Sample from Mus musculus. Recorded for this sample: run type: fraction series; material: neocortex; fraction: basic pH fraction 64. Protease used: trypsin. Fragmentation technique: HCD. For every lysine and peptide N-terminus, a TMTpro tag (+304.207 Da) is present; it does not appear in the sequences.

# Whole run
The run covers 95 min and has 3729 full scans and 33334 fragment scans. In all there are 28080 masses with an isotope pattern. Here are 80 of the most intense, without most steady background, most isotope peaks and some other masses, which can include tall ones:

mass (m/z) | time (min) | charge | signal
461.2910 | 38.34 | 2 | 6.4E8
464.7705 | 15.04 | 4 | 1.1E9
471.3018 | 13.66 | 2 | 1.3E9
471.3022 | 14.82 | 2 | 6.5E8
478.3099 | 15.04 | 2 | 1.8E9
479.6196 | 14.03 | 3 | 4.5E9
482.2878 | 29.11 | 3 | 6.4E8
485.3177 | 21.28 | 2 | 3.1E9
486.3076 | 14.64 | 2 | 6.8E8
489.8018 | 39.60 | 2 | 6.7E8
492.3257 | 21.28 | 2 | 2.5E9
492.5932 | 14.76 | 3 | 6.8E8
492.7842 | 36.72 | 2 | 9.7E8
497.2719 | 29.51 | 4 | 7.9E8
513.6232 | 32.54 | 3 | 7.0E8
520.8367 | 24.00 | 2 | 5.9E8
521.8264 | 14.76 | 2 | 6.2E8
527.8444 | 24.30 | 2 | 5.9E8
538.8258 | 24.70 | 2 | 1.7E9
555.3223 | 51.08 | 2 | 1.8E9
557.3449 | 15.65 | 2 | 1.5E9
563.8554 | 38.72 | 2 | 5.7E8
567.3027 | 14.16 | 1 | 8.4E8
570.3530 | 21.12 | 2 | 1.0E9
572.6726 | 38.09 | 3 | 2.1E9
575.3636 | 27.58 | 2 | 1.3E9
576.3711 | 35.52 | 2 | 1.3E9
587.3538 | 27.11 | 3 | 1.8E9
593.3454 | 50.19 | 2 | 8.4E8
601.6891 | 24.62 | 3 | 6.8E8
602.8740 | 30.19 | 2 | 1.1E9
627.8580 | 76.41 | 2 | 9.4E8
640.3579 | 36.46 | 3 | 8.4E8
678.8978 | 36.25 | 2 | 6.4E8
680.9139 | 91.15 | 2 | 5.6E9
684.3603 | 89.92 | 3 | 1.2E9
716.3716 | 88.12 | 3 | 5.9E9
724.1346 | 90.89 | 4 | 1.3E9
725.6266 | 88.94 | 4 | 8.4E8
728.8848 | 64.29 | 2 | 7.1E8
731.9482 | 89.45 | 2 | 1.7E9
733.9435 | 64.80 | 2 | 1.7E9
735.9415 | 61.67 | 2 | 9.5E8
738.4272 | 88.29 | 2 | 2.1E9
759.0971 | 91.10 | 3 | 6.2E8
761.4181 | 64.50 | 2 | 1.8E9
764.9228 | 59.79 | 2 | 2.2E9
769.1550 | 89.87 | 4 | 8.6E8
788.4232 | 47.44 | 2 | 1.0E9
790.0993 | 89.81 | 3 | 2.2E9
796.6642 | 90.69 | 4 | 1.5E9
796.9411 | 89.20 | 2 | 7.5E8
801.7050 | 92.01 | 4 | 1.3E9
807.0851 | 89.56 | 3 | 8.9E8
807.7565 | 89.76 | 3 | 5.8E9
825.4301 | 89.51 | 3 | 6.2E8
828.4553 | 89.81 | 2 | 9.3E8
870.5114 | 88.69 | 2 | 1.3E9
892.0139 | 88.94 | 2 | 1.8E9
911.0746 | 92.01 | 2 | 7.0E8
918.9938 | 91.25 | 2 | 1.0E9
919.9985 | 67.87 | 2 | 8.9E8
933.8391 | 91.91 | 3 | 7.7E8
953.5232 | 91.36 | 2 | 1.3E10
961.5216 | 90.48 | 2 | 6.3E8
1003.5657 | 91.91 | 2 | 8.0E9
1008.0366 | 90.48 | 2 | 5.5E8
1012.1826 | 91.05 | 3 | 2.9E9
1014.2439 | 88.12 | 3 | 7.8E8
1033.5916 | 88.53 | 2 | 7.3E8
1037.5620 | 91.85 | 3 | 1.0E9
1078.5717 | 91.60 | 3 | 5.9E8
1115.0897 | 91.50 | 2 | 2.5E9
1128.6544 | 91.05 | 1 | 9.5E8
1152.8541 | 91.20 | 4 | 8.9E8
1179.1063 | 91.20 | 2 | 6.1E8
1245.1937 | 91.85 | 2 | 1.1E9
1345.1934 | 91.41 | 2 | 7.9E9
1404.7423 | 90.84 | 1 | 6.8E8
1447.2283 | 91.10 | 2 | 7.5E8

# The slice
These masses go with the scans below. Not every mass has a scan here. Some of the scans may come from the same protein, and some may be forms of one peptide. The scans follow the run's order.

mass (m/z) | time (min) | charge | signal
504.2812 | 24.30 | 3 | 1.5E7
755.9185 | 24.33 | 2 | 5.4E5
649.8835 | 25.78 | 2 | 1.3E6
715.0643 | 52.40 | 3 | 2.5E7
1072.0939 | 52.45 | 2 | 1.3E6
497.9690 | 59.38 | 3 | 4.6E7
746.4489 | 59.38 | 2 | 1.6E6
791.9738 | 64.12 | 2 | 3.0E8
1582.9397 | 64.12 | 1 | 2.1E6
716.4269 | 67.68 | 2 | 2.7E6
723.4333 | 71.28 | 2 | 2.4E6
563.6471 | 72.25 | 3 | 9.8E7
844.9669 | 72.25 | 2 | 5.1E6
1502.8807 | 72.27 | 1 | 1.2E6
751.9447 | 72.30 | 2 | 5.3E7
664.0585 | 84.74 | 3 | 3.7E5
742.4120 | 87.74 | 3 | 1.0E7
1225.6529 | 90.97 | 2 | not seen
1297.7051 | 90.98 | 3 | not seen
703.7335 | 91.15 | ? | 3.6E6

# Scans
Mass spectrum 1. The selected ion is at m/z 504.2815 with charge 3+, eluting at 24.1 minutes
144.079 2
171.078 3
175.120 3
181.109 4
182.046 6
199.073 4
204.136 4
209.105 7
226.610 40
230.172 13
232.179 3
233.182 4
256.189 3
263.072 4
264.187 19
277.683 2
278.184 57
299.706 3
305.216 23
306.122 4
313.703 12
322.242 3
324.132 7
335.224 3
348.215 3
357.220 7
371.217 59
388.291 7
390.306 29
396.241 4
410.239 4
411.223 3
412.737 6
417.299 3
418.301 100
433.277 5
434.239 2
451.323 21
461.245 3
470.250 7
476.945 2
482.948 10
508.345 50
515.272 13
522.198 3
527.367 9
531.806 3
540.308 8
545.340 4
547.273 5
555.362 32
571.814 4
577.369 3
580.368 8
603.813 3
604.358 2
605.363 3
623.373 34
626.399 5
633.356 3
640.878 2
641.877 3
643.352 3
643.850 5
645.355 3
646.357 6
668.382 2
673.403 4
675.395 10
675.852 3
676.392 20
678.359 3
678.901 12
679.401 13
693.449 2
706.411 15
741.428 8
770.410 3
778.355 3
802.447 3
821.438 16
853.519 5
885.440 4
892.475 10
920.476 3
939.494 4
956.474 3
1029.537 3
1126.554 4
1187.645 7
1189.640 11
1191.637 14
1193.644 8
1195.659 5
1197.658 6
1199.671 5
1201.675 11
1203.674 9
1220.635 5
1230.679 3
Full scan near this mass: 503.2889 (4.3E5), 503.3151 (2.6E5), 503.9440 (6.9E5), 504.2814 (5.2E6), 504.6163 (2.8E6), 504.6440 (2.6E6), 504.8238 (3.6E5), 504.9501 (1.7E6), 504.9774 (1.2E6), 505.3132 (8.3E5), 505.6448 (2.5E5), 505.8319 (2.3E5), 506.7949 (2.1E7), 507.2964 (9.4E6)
Rank 1: IHADM(+15.99)DGK (99%)
From: PH and SEC7 domain-containing protein 3 (Psd3, Q2PFD7)
What each peak is: {"181.11": "int(HA-CO)", "209.11": "int(HA)", "263.07": "int(DM(+15.99))", "278.18": "b2^2", "305.22": "tag ion", "313.70": "b3^2", "324.13": "int(HAD)", "371.22": "b4^2", "390.31": "a1", "418.30": "b1", "451.32": "y1", "482.95": "precursor-CH4SO^3", "508.35": "y2", "515.27": "y7-CH4SO^2", "527.37": "a2", "547.27": "y7^2", "555.36": "b2", "605.36": "y3-H2O", "623.37": "y3", "626.40": "b3", "706.41": "y4-CH4SO", "741.43": "b4", "770.41": "y4", "821.44": "y5-CH4SO", "885.44": "y5", "892.48": "y6-CH4SO", "939.49": "b6-CH4SO", "956.47": "y6", "1029.54": "y7-CH4SO"}

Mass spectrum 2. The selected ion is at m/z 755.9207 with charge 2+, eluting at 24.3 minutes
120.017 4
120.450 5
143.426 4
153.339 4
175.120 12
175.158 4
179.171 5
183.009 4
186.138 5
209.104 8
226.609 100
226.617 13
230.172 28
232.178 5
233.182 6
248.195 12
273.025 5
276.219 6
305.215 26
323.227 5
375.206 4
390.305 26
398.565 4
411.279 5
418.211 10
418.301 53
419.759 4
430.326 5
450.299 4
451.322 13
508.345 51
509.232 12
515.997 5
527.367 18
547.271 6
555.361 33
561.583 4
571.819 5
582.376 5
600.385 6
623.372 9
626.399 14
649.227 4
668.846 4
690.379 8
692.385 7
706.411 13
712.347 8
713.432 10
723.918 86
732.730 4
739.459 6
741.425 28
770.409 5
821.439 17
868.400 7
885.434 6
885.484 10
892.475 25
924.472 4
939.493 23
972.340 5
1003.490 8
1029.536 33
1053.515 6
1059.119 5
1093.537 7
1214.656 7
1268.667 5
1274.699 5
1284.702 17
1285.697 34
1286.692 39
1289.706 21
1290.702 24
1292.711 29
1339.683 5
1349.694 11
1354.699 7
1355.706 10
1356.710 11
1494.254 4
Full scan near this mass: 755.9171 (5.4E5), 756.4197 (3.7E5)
The same neutral mass as scan 1, in a different charge state and at about the same time. The peaks in common include that scan's b3, b4, y1, y2, y3, y4, y5 and y7^2.
Rank 1: IHADM(+15.99)DGK (99%)
From: PH and SEC7 domain-containing protein 3 (Psd3, Q2PFD7)
What each peak is: {"305.22": "tag ion", "390.31": "a1", "418.30": "b1", "451.32": "y1", "508.35": "y2", "527.37": "a2", "547.27": "y7^2", "555.36": "b2", "623.37": "y3", "626.40": "b3", "706.41": "y4-CH4SO", "713.43": "a4", "723.92": "precursor-CH4SO^2", "741.43": "b4", "770.41": "y4", "821.44": "y5-CH4SO", "885.43": "y5", "892.48": "y6-CH4SO", "939.49": "b6-CH4SO", "1003.49": "b6", "1029.54": "y7-CH4SO", "1093.54": "y7"}

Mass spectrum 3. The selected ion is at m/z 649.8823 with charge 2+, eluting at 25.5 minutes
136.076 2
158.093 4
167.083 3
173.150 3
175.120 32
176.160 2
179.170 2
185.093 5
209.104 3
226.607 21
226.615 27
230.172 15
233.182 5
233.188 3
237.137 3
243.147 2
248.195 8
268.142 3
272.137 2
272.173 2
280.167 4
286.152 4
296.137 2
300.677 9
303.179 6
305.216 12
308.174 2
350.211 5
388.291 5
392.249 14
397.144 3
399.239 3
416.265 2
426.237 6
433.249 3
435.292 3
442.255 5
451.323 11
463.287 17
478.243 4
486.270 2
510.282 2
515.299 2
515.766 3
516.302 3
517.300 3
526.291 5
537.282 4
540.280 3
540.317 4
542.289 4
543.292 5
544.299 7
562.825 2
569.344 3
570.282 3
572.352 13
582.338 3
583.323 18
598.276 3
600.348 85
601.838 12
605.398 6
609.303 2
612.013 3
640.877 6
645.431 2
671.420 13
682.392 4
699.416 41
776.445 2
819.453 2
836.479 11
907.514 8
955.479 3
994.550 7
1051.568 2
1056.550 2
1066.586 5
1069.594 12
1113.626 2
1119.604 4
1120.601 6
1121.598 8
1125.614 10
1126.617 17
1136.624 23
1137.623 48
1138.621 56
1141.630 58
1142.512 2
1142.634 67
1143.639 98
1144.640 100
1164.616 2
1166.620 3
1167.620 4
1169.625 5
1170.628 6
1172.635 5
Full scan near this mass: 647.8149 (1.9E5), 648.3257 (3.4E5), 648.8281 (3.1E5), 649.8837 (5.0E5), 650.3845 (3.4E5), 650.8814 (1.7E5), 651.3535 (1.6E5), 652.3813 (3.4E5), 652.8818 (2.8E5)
Rank 1: SAHVPSLQR (99%)
From: Acetyl-coenzyme A synthetase, cytoplasmic (Acss2, Q9QXG4)
What each peak is: {"158.09": "y1-NH3", "175.12": "y1", "243.15": "y4-H2O^2", "286.15": "y2-NH3", "300.68": "y5^2", "303.18": "y2", "305.22": "tag ion", "308.17": "int(AHV)", "350.21": "b4^2", "392.25": "b1", "399.24": "y3-NH3", "416.27": "y3", "426.24": "int(PSLQ)", "433.25": "b6-H2O^2", "435.29": "a2", "442.26": "b6^2", "463.29": "b2", "486.27": "y4-NH3", "562.83": "b8^2", "572.35": "a3", "582.34": "b3-H2O", "583.32": "y5-NH3", "600.35": "b3", "640.88": "precursor-H2O^2", "671.42": "a4", "682.39": "y6-NH3", "699.42": "b4", "819.45": "y7-NH3", "836.48": "y7", "907.51": "y8"}

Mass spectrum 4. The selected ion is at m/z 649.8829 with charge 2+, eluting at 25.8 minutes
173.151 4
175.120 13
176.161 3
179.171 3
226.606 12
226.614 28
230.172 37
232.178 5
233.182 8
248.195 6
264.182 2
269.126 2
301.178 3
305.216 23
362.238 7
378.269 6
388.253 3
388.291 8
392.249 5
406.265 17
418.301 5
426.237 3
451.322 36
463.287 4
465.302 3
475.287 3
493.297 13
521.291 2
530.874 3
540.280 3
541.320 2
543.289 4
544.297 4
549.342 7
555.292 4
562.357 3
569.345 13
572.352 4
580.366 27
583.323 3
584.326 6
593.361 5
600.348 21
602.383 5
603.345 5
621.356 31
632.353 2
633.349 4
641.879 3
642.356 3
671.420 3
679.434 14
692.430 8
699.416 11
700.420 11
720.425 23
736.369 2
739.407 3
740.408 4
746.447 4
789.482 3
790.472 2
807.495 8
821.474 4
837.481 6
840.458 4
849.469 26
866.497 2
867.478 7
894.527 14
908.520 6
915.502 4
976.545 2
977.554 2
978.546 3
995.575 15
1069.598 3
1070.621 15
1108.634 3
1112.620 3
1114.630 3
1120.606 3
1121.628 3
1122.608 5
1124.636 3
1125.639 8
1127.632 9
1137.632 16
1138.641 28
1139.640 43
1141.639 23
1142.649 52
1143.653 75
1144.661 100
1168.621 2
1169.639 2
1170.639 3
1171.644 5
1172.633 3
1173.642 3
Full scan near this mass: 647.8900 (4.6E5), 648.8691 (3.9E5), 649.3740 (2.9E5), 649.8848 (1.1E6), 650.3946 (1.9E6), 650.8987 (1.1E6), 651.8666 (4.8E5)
The same precursor as scan 3 and at about the same time. Recurring here: scan 3's b1, b2, b3, b4 and y1.
Rank 1: SAHVPSLQR (90%)
From: Acetyl-coenzyme A synthetase, cytoplasmic (Acss2, Q9QXG4)
What each peak is: {"175.12": "y1", "305.22": "tag ion", "392.25": "b1", "463.29": "b2", "572.35": "a3", "583.32": "y5-NH3", "600.35": "b3", "671.42": "a4", "699.42": "b4", "1124.64": "b8"}

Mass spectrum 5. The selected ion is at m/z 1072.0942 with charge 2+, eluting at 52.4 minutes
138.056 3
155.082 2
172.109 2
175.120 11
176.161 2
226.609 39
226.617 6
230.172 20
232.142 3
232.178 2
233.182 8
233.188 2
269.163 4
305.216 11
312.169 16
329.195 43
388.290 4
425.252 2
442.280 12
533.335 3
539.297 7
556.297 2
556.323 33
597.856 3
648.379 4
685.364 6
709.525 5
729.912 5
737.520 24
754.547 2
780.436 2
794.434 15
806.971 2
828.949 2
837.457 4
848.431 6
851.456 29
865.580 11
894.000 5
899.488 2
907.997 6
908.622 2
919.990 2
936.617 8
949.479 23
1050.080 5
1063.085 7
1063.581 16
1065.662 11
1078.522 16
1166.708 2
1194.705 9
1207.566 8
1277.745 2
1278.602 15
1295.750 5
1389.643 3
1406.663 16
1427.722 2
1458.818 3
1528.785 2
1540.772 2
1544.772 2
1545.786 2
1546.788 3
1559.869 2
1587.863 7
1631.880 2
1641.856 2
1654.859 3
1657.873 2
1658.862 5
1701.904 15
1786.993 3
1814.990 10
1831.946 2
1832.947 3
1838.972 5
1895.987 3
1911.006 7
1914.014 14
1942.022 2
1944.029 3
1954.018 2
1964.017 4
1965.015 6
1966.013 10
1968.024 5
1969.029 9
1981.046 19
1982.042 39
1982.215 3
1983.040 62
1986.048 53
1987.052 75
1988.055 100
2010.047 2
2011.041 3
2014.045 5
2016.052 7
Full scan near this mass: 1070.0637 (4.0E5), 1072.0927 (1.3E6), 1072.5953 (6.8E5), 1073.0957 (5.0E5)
Rank 1: KQAEETYENIPGR (99%)
From: Importin-5 (Ipo5, Q8BKC5)
What each peak is: {"155.08": "int(PG)", "175.12": "y1", "232.14": "y2", "305.22": "tag ion", "312.17": "y3-NH3", "329.20": "y3", "425.25": "y4-NH3", "442.28": "y4", "539.30": "y5-NH3", "556.32": "y5", "648.38": "b6^2", "685.36": "y6", "709.53": "a1", "729.91": "b7^2", "737.52": "b1", "794.43": "b8^2", "848.43": "y7", "851.46": "b9^2", "865.58": "b2", "899.49": "b10-NH3^2", "908.00": "b10^2", "908.62": "a3", "936.62": "b3", "949.48": "y8", "1063.09": "precursor-H2O^2", "1063.58": "precursor-NH3^2", "1065.66": "b4", "1078.52": "y9", "1166.71": "a5", "1194.71": "b5", "1207.57": "y10", "1277.75": "b6-H2O", "1278.60": "y11", "1295.75": "b6", "1389.64": "y12-NH3", "1406.66": "y12", "1458.82": "b7", "1559.87": "a8", "1587.86": "b8", "1701.90": "b9", "1786.99": "a10", "1814.99": "b10"}

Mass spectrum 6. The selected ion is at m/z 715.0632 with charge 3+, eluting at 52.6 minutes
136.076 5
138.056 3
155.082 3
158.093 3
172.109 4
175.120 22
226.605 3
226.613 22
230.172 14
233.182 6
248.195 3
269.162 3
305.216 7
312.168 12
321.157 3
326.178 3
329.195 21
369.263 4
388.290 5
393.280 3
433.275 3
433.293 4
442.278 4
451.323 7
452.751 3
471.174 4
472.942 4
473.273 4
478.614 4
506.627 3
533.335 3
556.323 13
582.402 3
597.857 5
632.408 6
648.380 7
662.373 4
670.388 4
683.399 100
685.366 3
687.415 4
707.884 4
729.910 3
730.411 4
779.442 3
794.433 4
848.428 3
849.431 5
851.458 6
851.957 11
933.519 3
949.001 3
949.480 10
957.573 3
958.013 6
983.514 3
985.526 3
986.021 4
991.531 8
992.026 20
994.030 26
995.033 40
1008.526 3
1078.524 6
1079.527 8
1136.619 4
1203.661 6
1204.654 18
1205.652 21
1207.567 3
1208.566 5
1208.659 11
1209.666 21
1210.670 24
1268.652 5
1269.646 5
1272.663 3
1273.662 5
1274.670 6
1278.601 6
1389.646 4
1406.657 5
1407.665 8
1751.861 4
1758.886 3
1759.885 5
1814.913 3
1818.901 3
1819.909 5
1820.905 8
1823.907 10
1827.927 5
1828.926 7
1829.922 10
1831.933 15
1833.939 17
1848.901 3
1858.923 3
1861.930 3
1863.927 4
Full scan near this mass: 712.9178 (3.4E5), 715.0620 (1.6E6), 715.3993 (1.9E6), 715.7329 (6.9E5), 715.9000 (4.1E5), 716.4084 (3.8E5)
The same neutral mass as scan 5, at another charge and at about the same time. Shared peaks include scan 5's y5, y6, y7, y8, y9, y10, y11 and y12.
Rank 1: KQAEETYENIPGR (99%)
From: Importin-5 (Ipo5, Q8BKC5)
What each peak is: {"136.08": "Y immonium", "158.09": "y1-NH3", "175.12": "y1", "305.22": "tag ion", "312.17": "y3-NH3", "329.20": "y3", "369.26": "b1^2", "433.29": "b2^2", "442.28": "y4", "533.34": "b4^2", "556.32": "y5", "597.86": "b5^2", "648.38": "b6^2", "685.37": "y6", "729.91": "b7^2", "730.41": "b7^2 iso1", "794.43": "b8^2", "848.43": "y7", "851.46": "b9^2", "851.96": "b9^2 iso1", "949.48": "y8", "1078.52": "y9", "1079.53": "y9 iso1", "1207.57": "y10", "1278.60": "y11", "1389.65": "y12-NH3", "1406.66": "y12"}

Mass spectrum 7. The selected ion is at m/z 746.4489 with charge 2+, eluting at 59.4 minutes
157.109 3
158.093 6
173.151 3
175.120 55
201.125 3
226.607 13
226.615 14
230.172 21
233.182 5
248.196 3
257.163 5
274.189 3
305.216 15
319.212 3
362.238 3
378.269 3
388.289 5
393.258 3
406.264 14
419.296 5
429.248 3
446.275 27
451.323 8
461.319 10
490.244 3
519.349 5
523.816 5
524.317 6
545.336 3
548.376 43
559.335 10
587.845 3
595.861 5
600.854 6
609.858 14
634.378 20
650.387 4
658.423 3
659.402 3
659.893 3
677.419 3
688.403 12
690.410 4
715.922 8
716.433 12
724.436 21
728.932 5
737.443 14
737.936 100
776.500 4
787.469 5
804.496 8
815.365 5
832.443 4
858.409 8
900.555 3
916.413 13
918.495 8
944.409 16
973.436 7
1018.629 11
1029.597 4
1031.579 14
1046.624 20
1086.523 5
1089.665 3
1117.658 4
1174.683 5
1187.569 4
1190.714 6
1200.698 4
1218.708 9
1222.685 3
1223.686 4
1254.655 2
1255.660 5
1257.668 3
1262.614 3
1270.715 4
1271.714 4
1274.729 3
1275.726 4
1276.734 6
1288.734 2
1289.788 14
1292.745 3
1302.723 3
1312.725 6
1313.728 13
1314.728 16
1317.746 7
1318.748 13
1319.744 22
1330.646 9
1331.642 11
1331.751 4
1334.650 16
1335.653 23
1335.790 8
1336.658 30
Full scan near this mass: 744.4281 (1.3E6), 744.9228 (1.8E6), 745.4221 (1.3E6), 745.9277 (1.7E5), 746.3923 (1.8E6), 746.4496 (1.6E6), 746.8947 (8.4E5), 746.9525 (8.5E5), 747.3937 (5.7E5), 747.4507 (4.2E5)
Rank 1: RLTELEATVR (99%)
From: Dynactin subunit 2 (Dctn2, Q99KJ8)
What each peak is: {"157.11": "y1-H2O", "158.09": "y1-NH3", "175.12": "y1", "257.16": "y2-NH3", "274.19": "y2", "305.22": "tag ion", "429.25": "y4-NH3", "446.28": "y4", "461.32": "b1", "523.82": "b6^2", "524.32": "b6^2 iso1", "559.34": "b7^2", "600.85": "b8-H2O^2", "609.86": "b8^2", "650.39": "b9-H2O^2", "658.42": "b3-NH3", "688.40": "y6", "737.44": "precursor-H2O^2", "737.94": "precursor-NH3^2", "776.50": "a4", "787.47": "b4-NH3", "804.50": "b4", "900.56": "b5-NH3", "918.50": "y8", "1018.63": "a6", "1029.60": "b6-NH3", "1031.58": "y9", "1046.62": "b6", "1089.67": "a7", "1117.66": "b7", "1190.71": "a8", "1200.70": "b8-H2O", "1218.71": "b8"}

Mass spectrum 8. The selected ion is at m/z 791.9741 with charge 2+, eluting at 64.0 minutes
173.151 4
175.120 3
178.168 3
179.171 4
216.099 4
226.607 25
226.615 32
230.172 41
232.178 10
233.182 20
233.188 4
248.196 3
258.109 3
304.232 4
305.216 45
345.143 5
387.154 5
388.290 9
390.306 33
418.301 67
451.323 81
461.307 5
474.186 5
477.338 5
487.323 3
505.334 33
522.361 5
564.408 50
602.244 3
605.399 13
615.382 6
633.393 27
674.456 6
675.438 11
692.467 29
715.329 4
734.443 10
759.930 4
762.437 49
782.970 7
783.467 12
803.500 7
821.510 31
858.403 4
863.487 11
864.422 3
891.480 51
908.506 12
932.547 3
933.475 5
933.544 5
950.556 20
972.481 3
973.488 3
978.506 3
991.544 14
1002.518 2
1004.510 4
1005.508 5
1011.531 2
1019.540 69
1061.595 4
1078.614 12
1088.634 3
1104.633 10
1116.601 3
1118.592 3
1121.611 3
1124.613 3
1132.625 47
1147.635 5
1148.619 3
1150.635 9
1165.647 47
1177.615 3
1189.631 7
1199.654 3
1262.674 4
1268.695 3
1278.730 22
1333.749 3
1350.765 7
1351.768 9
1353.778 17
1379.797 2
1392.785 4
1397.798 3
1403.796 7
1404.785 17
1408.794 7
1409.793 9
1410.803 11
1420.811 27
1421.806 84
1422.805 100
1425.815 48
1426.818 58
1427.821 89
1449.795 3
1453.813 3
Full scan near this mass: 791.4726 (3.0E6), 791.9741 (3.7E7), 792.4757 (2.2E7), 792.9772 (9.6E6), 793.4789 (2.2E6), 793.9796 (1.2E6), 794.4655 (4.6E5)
Rank 1: LSQEEQLK (99%)
From: PH and SEC7 domain-containing protein 3 (Psd3, Q2PFD7)
What each peak is: {"216.10": "int(SQ)", "258.11": "int(QE)", "305.22": "tag ion", "345.14": "int(SQE)", "387.15": "int(QEE)", "390.31": "a1", "418.30": "b1", "451.32": "y1", "474.19": "int(SQEE)", "477.34": "a2", "487.32": "b2-H2O", "505.33": "b2", "564.41": "y2", "605.40": "a3", "615.38": "b3-H2O", "633.39": "b3", "674.46": "y3-H2O", "675.44": "y3-NH3", "692.47": "y3", "734.44": "a4", "762.44": "b4", "782.97": "precursor-H2O^2", "783.47": "precursor-NH3^2", "803.50": "y4-H2O", "821.51": "y4", "863.49": "a5", "891.48": "b5", "932.55": "y5-H2O", "950.56": "y5", "991.54": "a6", "1002.52": "b6-NH3", "1019.54": "b6", "1061.60": "y6-NH3", "1078.61": "y6", "1104.63": "a7", "1132.63": "b7", "1147.64": "y7-H2O", "1148.62": "y7-NH3", "1165.65": "y7"}

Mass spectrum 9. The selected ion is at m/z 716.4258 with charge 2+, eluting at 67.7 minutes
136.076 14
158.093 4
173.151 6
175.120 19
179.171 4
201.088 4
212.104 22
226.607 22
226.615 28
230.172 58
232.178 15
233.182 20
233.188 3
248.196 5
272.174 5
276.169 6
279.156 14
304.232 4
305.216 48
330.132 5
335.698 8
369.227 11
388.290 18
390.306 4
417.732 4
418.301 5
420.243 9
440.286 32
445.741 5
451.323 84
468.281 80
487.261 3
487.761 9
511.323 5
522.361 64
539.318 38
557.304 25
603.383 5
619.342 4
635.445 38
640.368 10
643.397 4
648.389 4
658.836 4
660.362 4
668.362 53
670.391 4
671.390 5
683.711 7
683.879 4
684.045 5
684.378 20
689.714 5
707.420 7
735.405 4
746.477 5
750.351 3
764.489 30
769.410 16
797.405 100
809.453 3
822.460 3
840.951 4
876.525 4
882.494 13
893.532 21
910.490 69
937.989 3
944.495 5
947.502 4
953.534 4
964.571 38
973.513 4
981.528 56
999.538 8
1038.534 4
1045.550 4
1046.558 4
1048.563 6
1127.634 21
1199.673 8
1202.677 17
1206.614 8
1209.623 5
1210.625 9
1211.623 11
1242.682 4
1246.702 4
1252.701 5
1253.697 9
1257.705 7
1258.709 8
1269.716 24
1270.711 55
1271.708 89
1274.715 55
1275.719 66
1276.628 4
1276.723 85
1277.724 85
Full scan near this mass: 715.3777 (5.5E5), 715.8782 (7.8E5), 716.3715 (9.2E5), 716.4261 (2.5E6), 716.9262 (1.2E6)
Rank 1: YAEELAK (99%)
From: Very-long-chain 3-oxoacyl-CoA reductase (Hsd17b12, O70503) (or a close relative)
What each peak is: {"136.08": "Y immonium", "305.22": "tag ion", "330.13": "int(AEE)", "440.29": "a1", "451.32": "y1", "468.28": "b1", "511.32": "a2", "522.36": "y2", "539.32": "b2", "635.45": "y3", "640.37": "a3", "668.36": "b3", "707.42": "precursor-H2O^2", "746.48": "y4-H2O", "764.49": "y4", "769.41": "a4", "797.41": "b4", "882.49": "a5", "893.53": "y5", "910.49": "b5", "953.53": "a6", "964.57": "y6", "981.53": "b6"}

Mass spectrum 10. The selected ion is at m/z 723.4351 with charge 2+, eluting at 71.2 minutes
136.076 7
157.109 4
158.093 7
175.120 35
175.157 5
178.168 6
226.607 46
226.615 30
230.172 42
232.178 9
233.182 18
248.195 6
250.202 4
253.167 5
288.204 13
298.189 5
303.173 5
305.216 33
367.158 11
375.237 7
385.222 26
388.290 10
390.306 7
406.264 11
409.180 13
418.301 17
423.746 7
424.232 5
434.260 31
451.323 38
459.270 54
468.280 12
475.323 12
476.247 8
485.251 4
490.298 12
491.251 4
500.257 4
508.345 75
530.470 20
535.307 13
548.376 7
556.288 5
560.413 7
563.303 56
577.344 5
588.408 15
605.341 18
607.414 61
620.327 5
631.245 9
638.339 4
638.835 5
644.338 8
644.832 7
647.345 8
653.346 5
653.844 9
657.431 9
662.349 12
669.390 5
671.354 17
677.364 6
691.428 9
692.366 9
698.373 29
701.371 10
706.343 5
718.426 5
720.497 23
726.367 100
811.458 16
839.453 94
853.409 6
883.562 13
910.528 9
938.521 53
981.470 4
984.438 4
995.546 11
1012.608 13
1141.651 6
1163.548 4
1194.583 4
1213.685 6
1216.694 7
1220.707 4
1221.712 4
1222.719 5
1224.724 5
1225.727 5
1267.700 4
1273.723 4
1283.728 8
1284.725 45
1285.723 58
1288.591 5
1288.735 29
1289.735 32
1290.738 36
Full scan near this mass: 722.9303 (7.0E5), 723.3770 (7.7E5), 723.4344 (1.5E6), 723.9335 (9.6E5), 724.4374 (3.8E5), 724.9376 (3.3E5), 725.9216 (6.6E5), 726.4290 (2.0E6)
Rank 1: EEYIVGK (99%)
From: A-kinase anchor protein 1, mitochondrial (Akap1, O08715)
What each peak is: {"136.08": "Y immonium", "305.22": "tag ion", "406.26": "a1", "434.26": "b1", "451.32": "y1", "508.35": "y2", "535.31": "a2", "563.30": "b2", "607.41": "y3", "698.37": "a3", "720.50": "y4", "726.37": "b3", "811.46": "a4", "839.45": "b4", "883.56": "y5", "910.53": "a5", "938.52": "b5", "995.55": "b6", "1012.61": "y6"}

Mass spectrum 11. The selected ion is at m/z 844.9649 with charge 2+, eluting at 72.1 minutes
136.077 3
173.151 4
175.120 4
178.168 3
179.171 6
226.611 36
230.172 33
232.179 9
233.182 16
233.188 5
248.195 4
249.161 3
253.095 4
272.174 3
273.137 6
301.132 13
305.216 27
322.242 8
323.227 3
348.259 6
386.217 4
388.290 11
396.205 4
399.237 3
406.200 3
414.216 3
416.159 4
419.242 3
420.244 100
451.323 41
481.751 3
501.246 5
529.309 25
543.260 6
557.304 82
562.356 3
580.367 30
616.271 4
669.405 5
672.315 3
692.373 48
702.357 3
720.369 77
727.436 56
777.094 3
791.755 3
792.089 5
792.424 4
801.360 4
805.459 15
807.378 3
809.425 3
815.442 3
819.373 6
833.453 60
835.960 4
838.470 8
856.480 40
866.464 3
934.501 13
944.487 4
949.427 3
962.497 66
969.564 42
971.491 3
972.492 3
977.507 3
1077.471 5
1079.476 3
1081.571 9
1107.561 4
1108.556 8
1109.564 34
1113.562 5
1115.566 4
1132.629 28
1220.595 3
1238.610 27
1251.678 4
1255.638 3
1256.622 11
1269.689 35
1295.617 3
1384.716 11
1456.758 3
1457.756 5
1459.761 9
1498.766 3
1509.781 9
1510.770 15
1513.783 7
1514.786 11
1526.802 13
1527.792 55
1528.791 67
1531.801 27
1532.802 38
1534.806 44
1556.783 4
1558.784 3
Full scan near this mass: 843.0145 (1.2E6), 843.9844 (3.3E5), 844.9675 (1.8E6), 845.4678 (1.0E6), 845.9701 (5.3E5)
Rank 1: DHYLEFEK (99%)
From: PH and SEC7 domain-containing protein 3 (Psd3, Q2PFD7)
What each peak is: {"136.08": "Y immonium", "273.14": "int(HY-CO)", "301.13": "int(HY)", "305.22": "tag ion", "406.20": "int(YLE)", "414.22": "int(HYL)", "420.24": "b1", "451.32": "y1", "481.75": "b5^2", "529.31": "a2", "543.26": "int(HYLE)", "557.30": "b2", "562.36": "y2-H2O", "580.37": "y2", "692.37": "a3", "702.36": "b3-H2O", "720.37": "b3", "727.44": "y3", "805.46": "a4", "815.44": "b4-H2O", "833.45": "b4", "835.96": "precursor-H2O^2", "838.47": "y4-H2O", "856.48": "y4", "934.50": "a5", "944.49": "b5-H2O", "962.50": "b5", "969.56": "y5", "1081.57": "a6", "1109.56": "b6", "1132.63": "y6", "1220.60": "b7-H2O", "1238.61": "b7", "1251.68": "y7-H2O", "1269.69": "y7"}

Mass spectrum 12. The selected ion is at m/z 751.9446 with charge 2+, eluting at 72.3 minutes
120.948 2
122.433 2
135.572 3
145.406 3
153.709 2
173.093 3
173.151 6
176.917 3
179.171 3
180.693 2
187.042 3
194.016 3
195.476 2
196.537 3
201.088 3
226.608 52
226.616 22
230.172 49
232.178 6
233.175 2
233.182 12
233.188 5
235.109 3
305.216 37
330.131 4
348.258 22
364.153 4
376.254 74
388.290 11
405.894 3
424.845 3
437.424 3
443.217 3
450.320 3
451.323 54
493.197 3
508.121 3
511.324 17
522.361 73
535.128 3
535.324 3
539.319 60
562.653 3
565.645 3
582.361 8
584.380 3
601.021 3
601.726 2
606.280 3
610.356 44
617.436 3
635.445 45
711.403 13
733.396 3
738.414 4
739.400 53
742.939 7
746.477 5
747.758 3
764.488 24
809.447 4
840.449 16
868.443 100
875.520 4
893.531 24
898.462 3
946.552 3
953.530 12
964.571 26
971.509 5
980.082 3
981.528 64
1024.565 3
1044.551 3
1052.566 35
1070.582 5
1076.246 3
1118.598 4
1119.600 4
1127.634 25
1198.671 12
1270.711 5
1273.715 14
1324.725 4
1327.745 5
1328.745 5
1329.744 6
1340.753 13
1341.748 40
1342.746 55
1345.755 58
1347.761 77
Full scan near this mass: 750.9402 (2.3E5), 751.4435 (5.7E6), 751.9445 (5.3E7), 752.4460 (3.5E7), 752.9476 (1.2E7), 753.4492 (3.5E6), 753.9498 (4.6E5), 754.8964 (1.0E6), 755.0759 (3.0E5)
Against scan 9, this peptide measures about 71.04 Da heavier. The peaks in common include scan 9's y1, y2, y3, y4, y5 and y6. Shifted by that mass: that scan's b1 to 539.32 (b2 here), b2 to 610.36 (b3 here), b3 to 739.40 (b4 here), b4 to 868.44 (b5 here), b5 to 981.53 (b6 here).
Rank 1: AYAEELAK (99%)
From: Very-long-chain 3-oxoacyl-CoA reductase (Hsd17b12, O70503)
What each peak is: {"173.09": "int(AE-CO)", "201.09": "int(AE)", "235.11": "int(YA)", "305.22": "tag ion", "330.13": "int(AEE)", "348.26": "a1", "364.15": "int(YAE)", "376.25": "b1", "443.22": "int(AEEL)", "451.32": "y1", "493.20": "int(YAEE)", "511.32": "a2", "522.36": "y2", "539.32": "b2", "582.36": "a3", "610.36": "b3", "617.44": "y3-H2O", "635.45": "y3", "711.40": "a4", "739.40": "b4", "742.94": "precursor-H2O^2", "746.48": "y4-H2O", "764.49": "y4", "840.45": "a5", "868.44": "b5", "875.52": "y5-H2O", "893.53": "y5", "946.55": "y6-H2O", "953.53": "a6", "964.57": "y6", "981.53": "b6", "1024.57": "a7", "1052.57": "b7", "1127.63": "y7"}

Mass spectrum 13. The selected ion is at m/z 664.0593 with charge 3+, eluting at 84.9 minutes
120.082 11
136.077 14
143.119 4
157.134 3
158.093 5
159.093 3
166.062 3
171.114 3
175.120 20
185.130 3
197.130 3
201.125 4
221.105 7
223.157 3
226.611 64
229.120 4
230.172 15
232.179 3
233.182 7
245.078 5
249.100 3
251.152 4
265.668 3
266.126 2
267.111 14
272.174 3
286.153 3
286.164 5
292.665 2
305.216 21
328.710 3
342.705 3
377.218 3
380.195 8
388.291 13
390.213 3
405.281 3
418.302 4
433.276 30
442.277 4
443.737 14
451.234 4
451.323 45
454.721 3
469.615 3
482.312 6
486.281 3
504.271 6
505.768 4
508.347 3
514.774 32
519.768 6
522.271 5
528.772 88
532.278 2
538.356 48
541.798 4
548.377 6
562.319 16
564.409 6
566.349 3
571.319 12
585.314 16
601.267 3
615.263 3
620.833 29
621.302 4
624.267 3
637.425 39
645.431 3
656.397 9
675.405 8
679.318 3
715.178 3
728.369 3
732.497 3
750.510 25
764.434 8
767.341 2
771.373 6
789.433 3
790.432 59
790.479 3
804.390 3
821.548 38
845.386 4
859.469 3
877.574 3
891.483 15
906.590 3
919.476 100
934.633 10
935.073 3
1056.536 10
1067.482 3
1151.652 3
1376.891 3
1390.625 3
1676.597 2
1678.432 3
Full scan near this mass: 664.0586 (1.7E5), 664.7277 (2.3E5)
Rank 1: QELDEHIAIVSK (99%)
From: Probable helicase senataxin (Setx, A2AKX3)
What each peak is: {"157.13": "int(IA-CO)", "185.13": "int(IA)", "201.13": "int(LD-CO)", "223.16": "int(HI-CO)", "229.12": "int(LD)", "245.08": "int(DE)", "249.10": "int(EH-H2O)", "251.15": "int(HI)", "267.11": "int(EH)", "305.22": "tag ion", "380.20": "int(EHI)", "405.28": "a1", "433.28": "b1", "451.23": "int(EHIA)", "451.32": "y1", "519.77": "b6-H2O^2", "528.77": "b6^2", "538.36": "y2", "562.32": "b2", "585.31": "b7^2", "620.83": "b8^2", "637.43": "y3", "675.41": "b3", "732.50": "y4-H2O", "750.51": "y4", "790.43": "b4", "821.55": "y5", "891.48": "a5", "919.48": "b5", "934.63": "y6", "1056.54": "b6"}

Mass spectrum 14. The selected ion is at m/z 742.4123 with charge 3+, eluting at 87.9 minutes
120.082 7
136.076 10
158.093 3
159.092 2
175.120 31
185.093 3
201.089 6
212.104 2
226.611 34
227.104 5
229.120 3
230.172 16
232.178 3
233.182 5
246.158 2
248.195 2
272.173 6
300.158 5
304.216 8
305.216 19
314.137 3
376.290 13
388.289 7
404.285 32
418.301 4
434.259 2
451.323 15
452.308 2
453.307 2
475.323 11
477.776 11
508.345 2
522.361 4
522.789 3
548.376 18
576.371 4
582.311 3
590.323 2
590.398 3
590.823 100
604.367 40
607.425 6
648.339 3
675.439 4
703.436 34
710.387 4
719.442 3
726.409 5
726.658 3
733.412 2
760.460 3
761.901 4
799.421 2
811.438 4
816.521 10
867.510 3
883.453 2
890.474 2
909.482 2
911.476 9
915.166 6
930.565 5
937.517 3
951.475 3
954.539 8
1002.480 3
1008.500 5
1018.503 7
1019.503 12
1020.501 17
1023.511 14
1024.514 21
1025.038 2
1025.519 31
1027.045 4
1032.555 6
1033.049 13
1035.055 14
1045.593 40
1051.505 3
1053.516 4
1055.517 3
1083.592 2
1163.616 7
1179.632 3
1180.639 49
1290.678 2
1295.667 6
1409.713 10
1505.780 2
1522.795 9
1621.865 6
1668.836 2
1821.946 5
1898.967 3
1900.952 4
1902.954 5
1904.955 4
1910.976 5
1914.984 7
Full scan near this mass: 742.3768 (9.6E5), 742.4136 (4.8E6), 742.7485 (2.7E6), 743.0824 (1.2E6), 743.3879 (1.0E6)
Rank 1: VAEVLNDPESMEKR (99%)
From: Kinesin light chain (Klc1, A0A5F8MPZ2)
What each peak is: {"158.09": "y1-NH3", "175.12": "y1", "201.09": "int(AE)", "227.10": "int(PE)", "229.12": "int(EV)", "300.16": "int(AEV)", "304.22": "y2^2", "305.22": "tag ion", "314.14": "int(PES)", "376.29": "a1", "404.29": "b1", "434.26": "y4^2", "475.32": "b2", "477.78": "y5^2", "576.37": "a3", "582.31": "y7-NH3^2", "590.40": "y2-NH3", "590.82": "y7^2", "604.37": "b3", "607.43": "y2", "648.34": "y8^2", "675.44": "a4", "703.44": "b4", "719.44": "y3-NH3", "761.90": "y10^2", "811.44": "y11^2", "816.52": "b5", "867.51": "y4", "911.48": "y13^2", "930.57": "b6", "937.52": "y5-NH3", "954.54": "y5", "1045.59": "b7", "1083.59": "y6", "1163.62": "y7-NH3", "1180.64": "y7", "1295.67": "y8", "1409.71": "y9", "1505.78": "y10-NH3", "1522.80": "y10", "1621.87": "y11", "1821.95": "y13"}

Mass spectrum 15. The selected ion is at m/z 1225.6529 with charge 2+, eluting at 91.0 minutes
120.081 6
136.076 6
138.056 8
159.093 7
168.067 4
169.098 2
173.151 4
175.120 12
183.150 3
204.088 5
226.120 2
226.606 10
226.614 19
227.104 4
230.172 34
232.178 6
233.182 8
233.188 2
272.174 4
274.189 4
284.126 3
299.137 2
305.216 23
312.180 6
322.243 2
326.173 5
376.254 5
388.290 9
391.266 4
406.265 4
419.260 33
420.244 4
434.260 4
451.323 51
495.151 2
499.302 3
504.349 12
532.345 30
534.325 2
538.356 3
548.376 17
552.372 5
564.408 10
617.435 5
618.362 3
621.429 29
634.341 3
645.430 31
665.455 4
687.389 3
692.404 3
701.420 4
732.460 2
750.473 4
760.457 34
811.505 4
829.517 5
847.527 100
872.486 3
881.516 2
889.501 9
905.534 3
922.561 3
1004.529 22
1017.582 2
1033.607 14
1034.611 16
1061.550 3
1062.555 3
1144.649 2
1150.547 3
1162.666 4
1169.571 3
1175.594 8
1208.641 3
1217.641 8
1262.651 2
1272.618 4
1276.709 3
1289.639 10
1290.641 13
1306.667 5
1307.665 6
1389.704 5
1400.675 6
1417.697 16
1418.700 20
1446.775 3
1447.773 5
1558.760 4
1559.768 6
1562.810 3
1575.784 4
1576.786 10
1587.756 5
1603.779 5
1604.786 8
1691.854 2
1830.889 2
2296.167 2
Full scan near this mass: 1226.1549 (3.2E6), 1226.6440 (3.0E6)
Rank 1: NLIDEDGNNQWPEGLK (99%)
From: Importin-5 (Ipo5, Q8BKC5)
What each peak is: {"159.09": "W immonium", "227.10": "int(PE)", "284.13": "int(PEG)", "305.22": "tag ion", "391.27": "a1", "419.26": "b1", "451.32": "y1", "504.35": "a2", "532.35": "b2", "564.41": "y2", "617.44": "a3", "621.43": "y3", "645.43": "b3", "732.46": "y4-H2O", "750.47": "y4", "760.46": "b4", "829.52": "y5-H2O", "847.53": "y5", "889.50": "b5", "1004.53": "b6", "1033.61": "y6", "1034.61": "y6 iso1", "1061.55": "b7", "1062.56": "b7 iso1", "1144.65": "y7-NH3", "1175.59": "b8", "1272.62": "b9-NH3", "1289.64": "b9", "1290.64": "b9 iso1", "1389.70": "a10", "1400.68": "b10-NH3", "1417.70": "b10", "1418.70": "b10 iso1", "1446.78": "y10", "1447.77": "y10 iso1", "1575.78": "a11", "1603.78": "b11", "1604.79": "b11 iso1"}

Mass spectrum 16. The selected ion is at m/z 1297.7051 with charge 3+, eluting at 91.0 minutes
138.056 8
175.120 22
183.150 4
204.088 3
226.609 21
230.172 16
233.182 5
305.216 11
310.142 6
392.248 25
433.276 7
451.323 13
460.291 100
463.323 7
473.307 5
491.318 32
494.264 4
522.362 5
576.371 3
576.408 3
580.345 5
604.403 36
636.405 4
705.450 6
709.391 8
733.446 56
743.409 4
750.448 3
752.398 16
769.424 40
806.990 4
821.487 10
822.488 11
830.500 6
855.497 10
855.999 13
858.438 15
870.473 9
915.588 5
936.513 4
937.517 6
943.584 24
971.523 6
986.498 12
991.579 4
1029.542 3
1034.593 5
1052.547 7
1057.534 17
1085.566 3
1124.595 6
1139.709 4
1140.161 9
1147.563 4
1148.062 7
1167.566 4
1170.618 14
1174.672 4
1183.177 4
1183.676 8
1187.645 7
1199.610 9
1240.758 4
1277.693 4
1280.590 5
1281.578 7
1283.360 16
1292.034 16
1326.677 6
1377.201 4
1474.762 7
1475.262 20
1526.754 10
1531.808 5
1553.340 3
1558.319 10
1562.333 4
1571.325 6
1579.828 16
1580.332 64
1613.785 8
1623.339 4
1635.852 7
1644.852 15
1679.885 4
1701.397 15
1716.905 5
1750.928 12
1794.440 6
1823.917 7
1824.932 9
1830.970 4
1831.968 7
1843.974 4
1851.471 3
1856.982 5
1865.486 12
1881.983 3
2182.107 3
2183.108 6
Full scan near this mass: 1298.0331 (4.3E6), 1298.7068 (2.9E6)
Rank 1: SVIEPLPVTPTRDVATSPISPTENNTTPPDALTR (99%)
From: Serine/threonine-protein kinase PAK 1 (Pak1, O88643)
What each peak is: {"175.12": "y1", "305.22": "tag ion", "310.14": "int(PPD)", "392.25": "b1", "460.29": "y4", "463.32": "a2", "473.31": "b2-H2O", "491.32": "b2", "494.26": "int(PPDAL)", "576.41": "a3", "604.40": "b3", "705.45": "a4", "733.45": "b4", "752.40": "y7-NH3", "769.42": "y7", "830.50": "b5", "855.50": "b13^2", "856.00": "b13^2 iso1", "870.47": "y8", "915.59": "a6", "943.58": "b6", "971.52": "y9", "1034.59": "b17^2", "1085.57": "y10", "1139.71": "b8", "1174.67": "b20-NH3^2", "1183.18": "b20^2", "1183.68": "b20^2 iso1", "1199.61": "y11", "1240.76": "b9", "1292.03": "precursor-NH3^3", "1474.76": "y28^2", "1475.26": "y28^2 iso1", "1526.75": "y14", "1553.34": "b27-NH3^2", "1571.33": "y30-NH3^2", "1579.83": "y30^2", "1613.79": "y15", "1635.85": "y31-NH3^2", "1823.92": "y17", "1824.93": "y17 iso1", "2182.11": "y21", "2183.11": "y21 iso1"}

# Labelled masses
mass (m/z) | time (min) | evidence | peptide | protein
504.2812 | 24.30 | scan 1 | IHADM(+15.99)DGK | Psd3
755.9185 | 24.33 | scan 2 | IHADM(+15.99)DGK | Psd3
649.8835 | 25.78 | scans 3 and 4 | SAHVPSLQR | Acss2
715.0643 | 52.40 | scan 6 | KQAEETYENIPGR | Ipo5
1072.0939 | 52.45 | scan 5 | KQAEETYENIPGR | Ipo5
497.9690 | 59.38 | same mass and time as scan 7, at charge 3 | RLTELEATVR | Dctn2
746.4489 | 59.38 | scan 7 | RLTELEATVR | Dctn2
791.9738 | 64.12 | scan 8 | LSQEEQLK | Psd3
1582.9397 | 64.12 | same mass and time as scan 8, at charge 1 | LSQEEQLK | Psd3
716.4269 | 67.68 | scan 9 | YAEELAK | Hsd17b12 (or a close relative)
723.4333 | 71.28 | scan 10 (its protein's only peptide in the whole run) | EEYIVGK | Akap1 (rests on one peptide)
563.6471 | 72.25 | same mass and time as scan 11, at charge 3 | DHYLEFEK | Psd3
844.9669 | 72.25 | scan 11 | DHYLEFEK | Psd3
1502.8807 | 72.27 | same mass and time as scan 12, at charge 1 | AYAEELAK | Hsd17b12
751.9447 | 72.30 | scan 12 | AYAEELAK | Hsd17b12
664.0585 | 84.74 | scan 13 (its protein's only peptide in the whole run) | QELDEHIAIVSK | Setx (rests on one peptide)
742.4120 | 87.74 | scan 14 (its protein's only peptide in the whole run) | VAEVLNDPESMEKR | Klc1 (rests on one peptide)
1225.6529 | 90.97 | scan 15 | NLIDEDGNNQWPEGLK | Ipo5
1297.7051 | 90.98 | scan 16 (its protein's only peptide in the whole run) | SVIEPLPVTPTRDVATSPISPTENNTTPPDALTR | Pak1 (rests on one peptide)
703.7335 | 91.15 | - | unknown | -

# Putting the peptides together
- Scans 1, 2, 8 and 11: 3 peptides of PH and SEC7 domain-containing protein 3 (Psd3, Q2PFD7). These scans cover residues 785-792, 916-923 and 960-967 of its 1037 residues.
- Scans 5, 6 and 15: 2 peptides of Importin-5 (Ipo5, Q8BKC5). These scans cover residues 27-39 and 119-134 of its 1097 residues.
- Scans 9 and 12: 2 peptides of Very-long-chain 3-oxoacyl-CoA reductase (Hsd17b12, O70503). These scans cover residues 65-72 of its 312 residues. 1 of the peptides could also come from a close relative.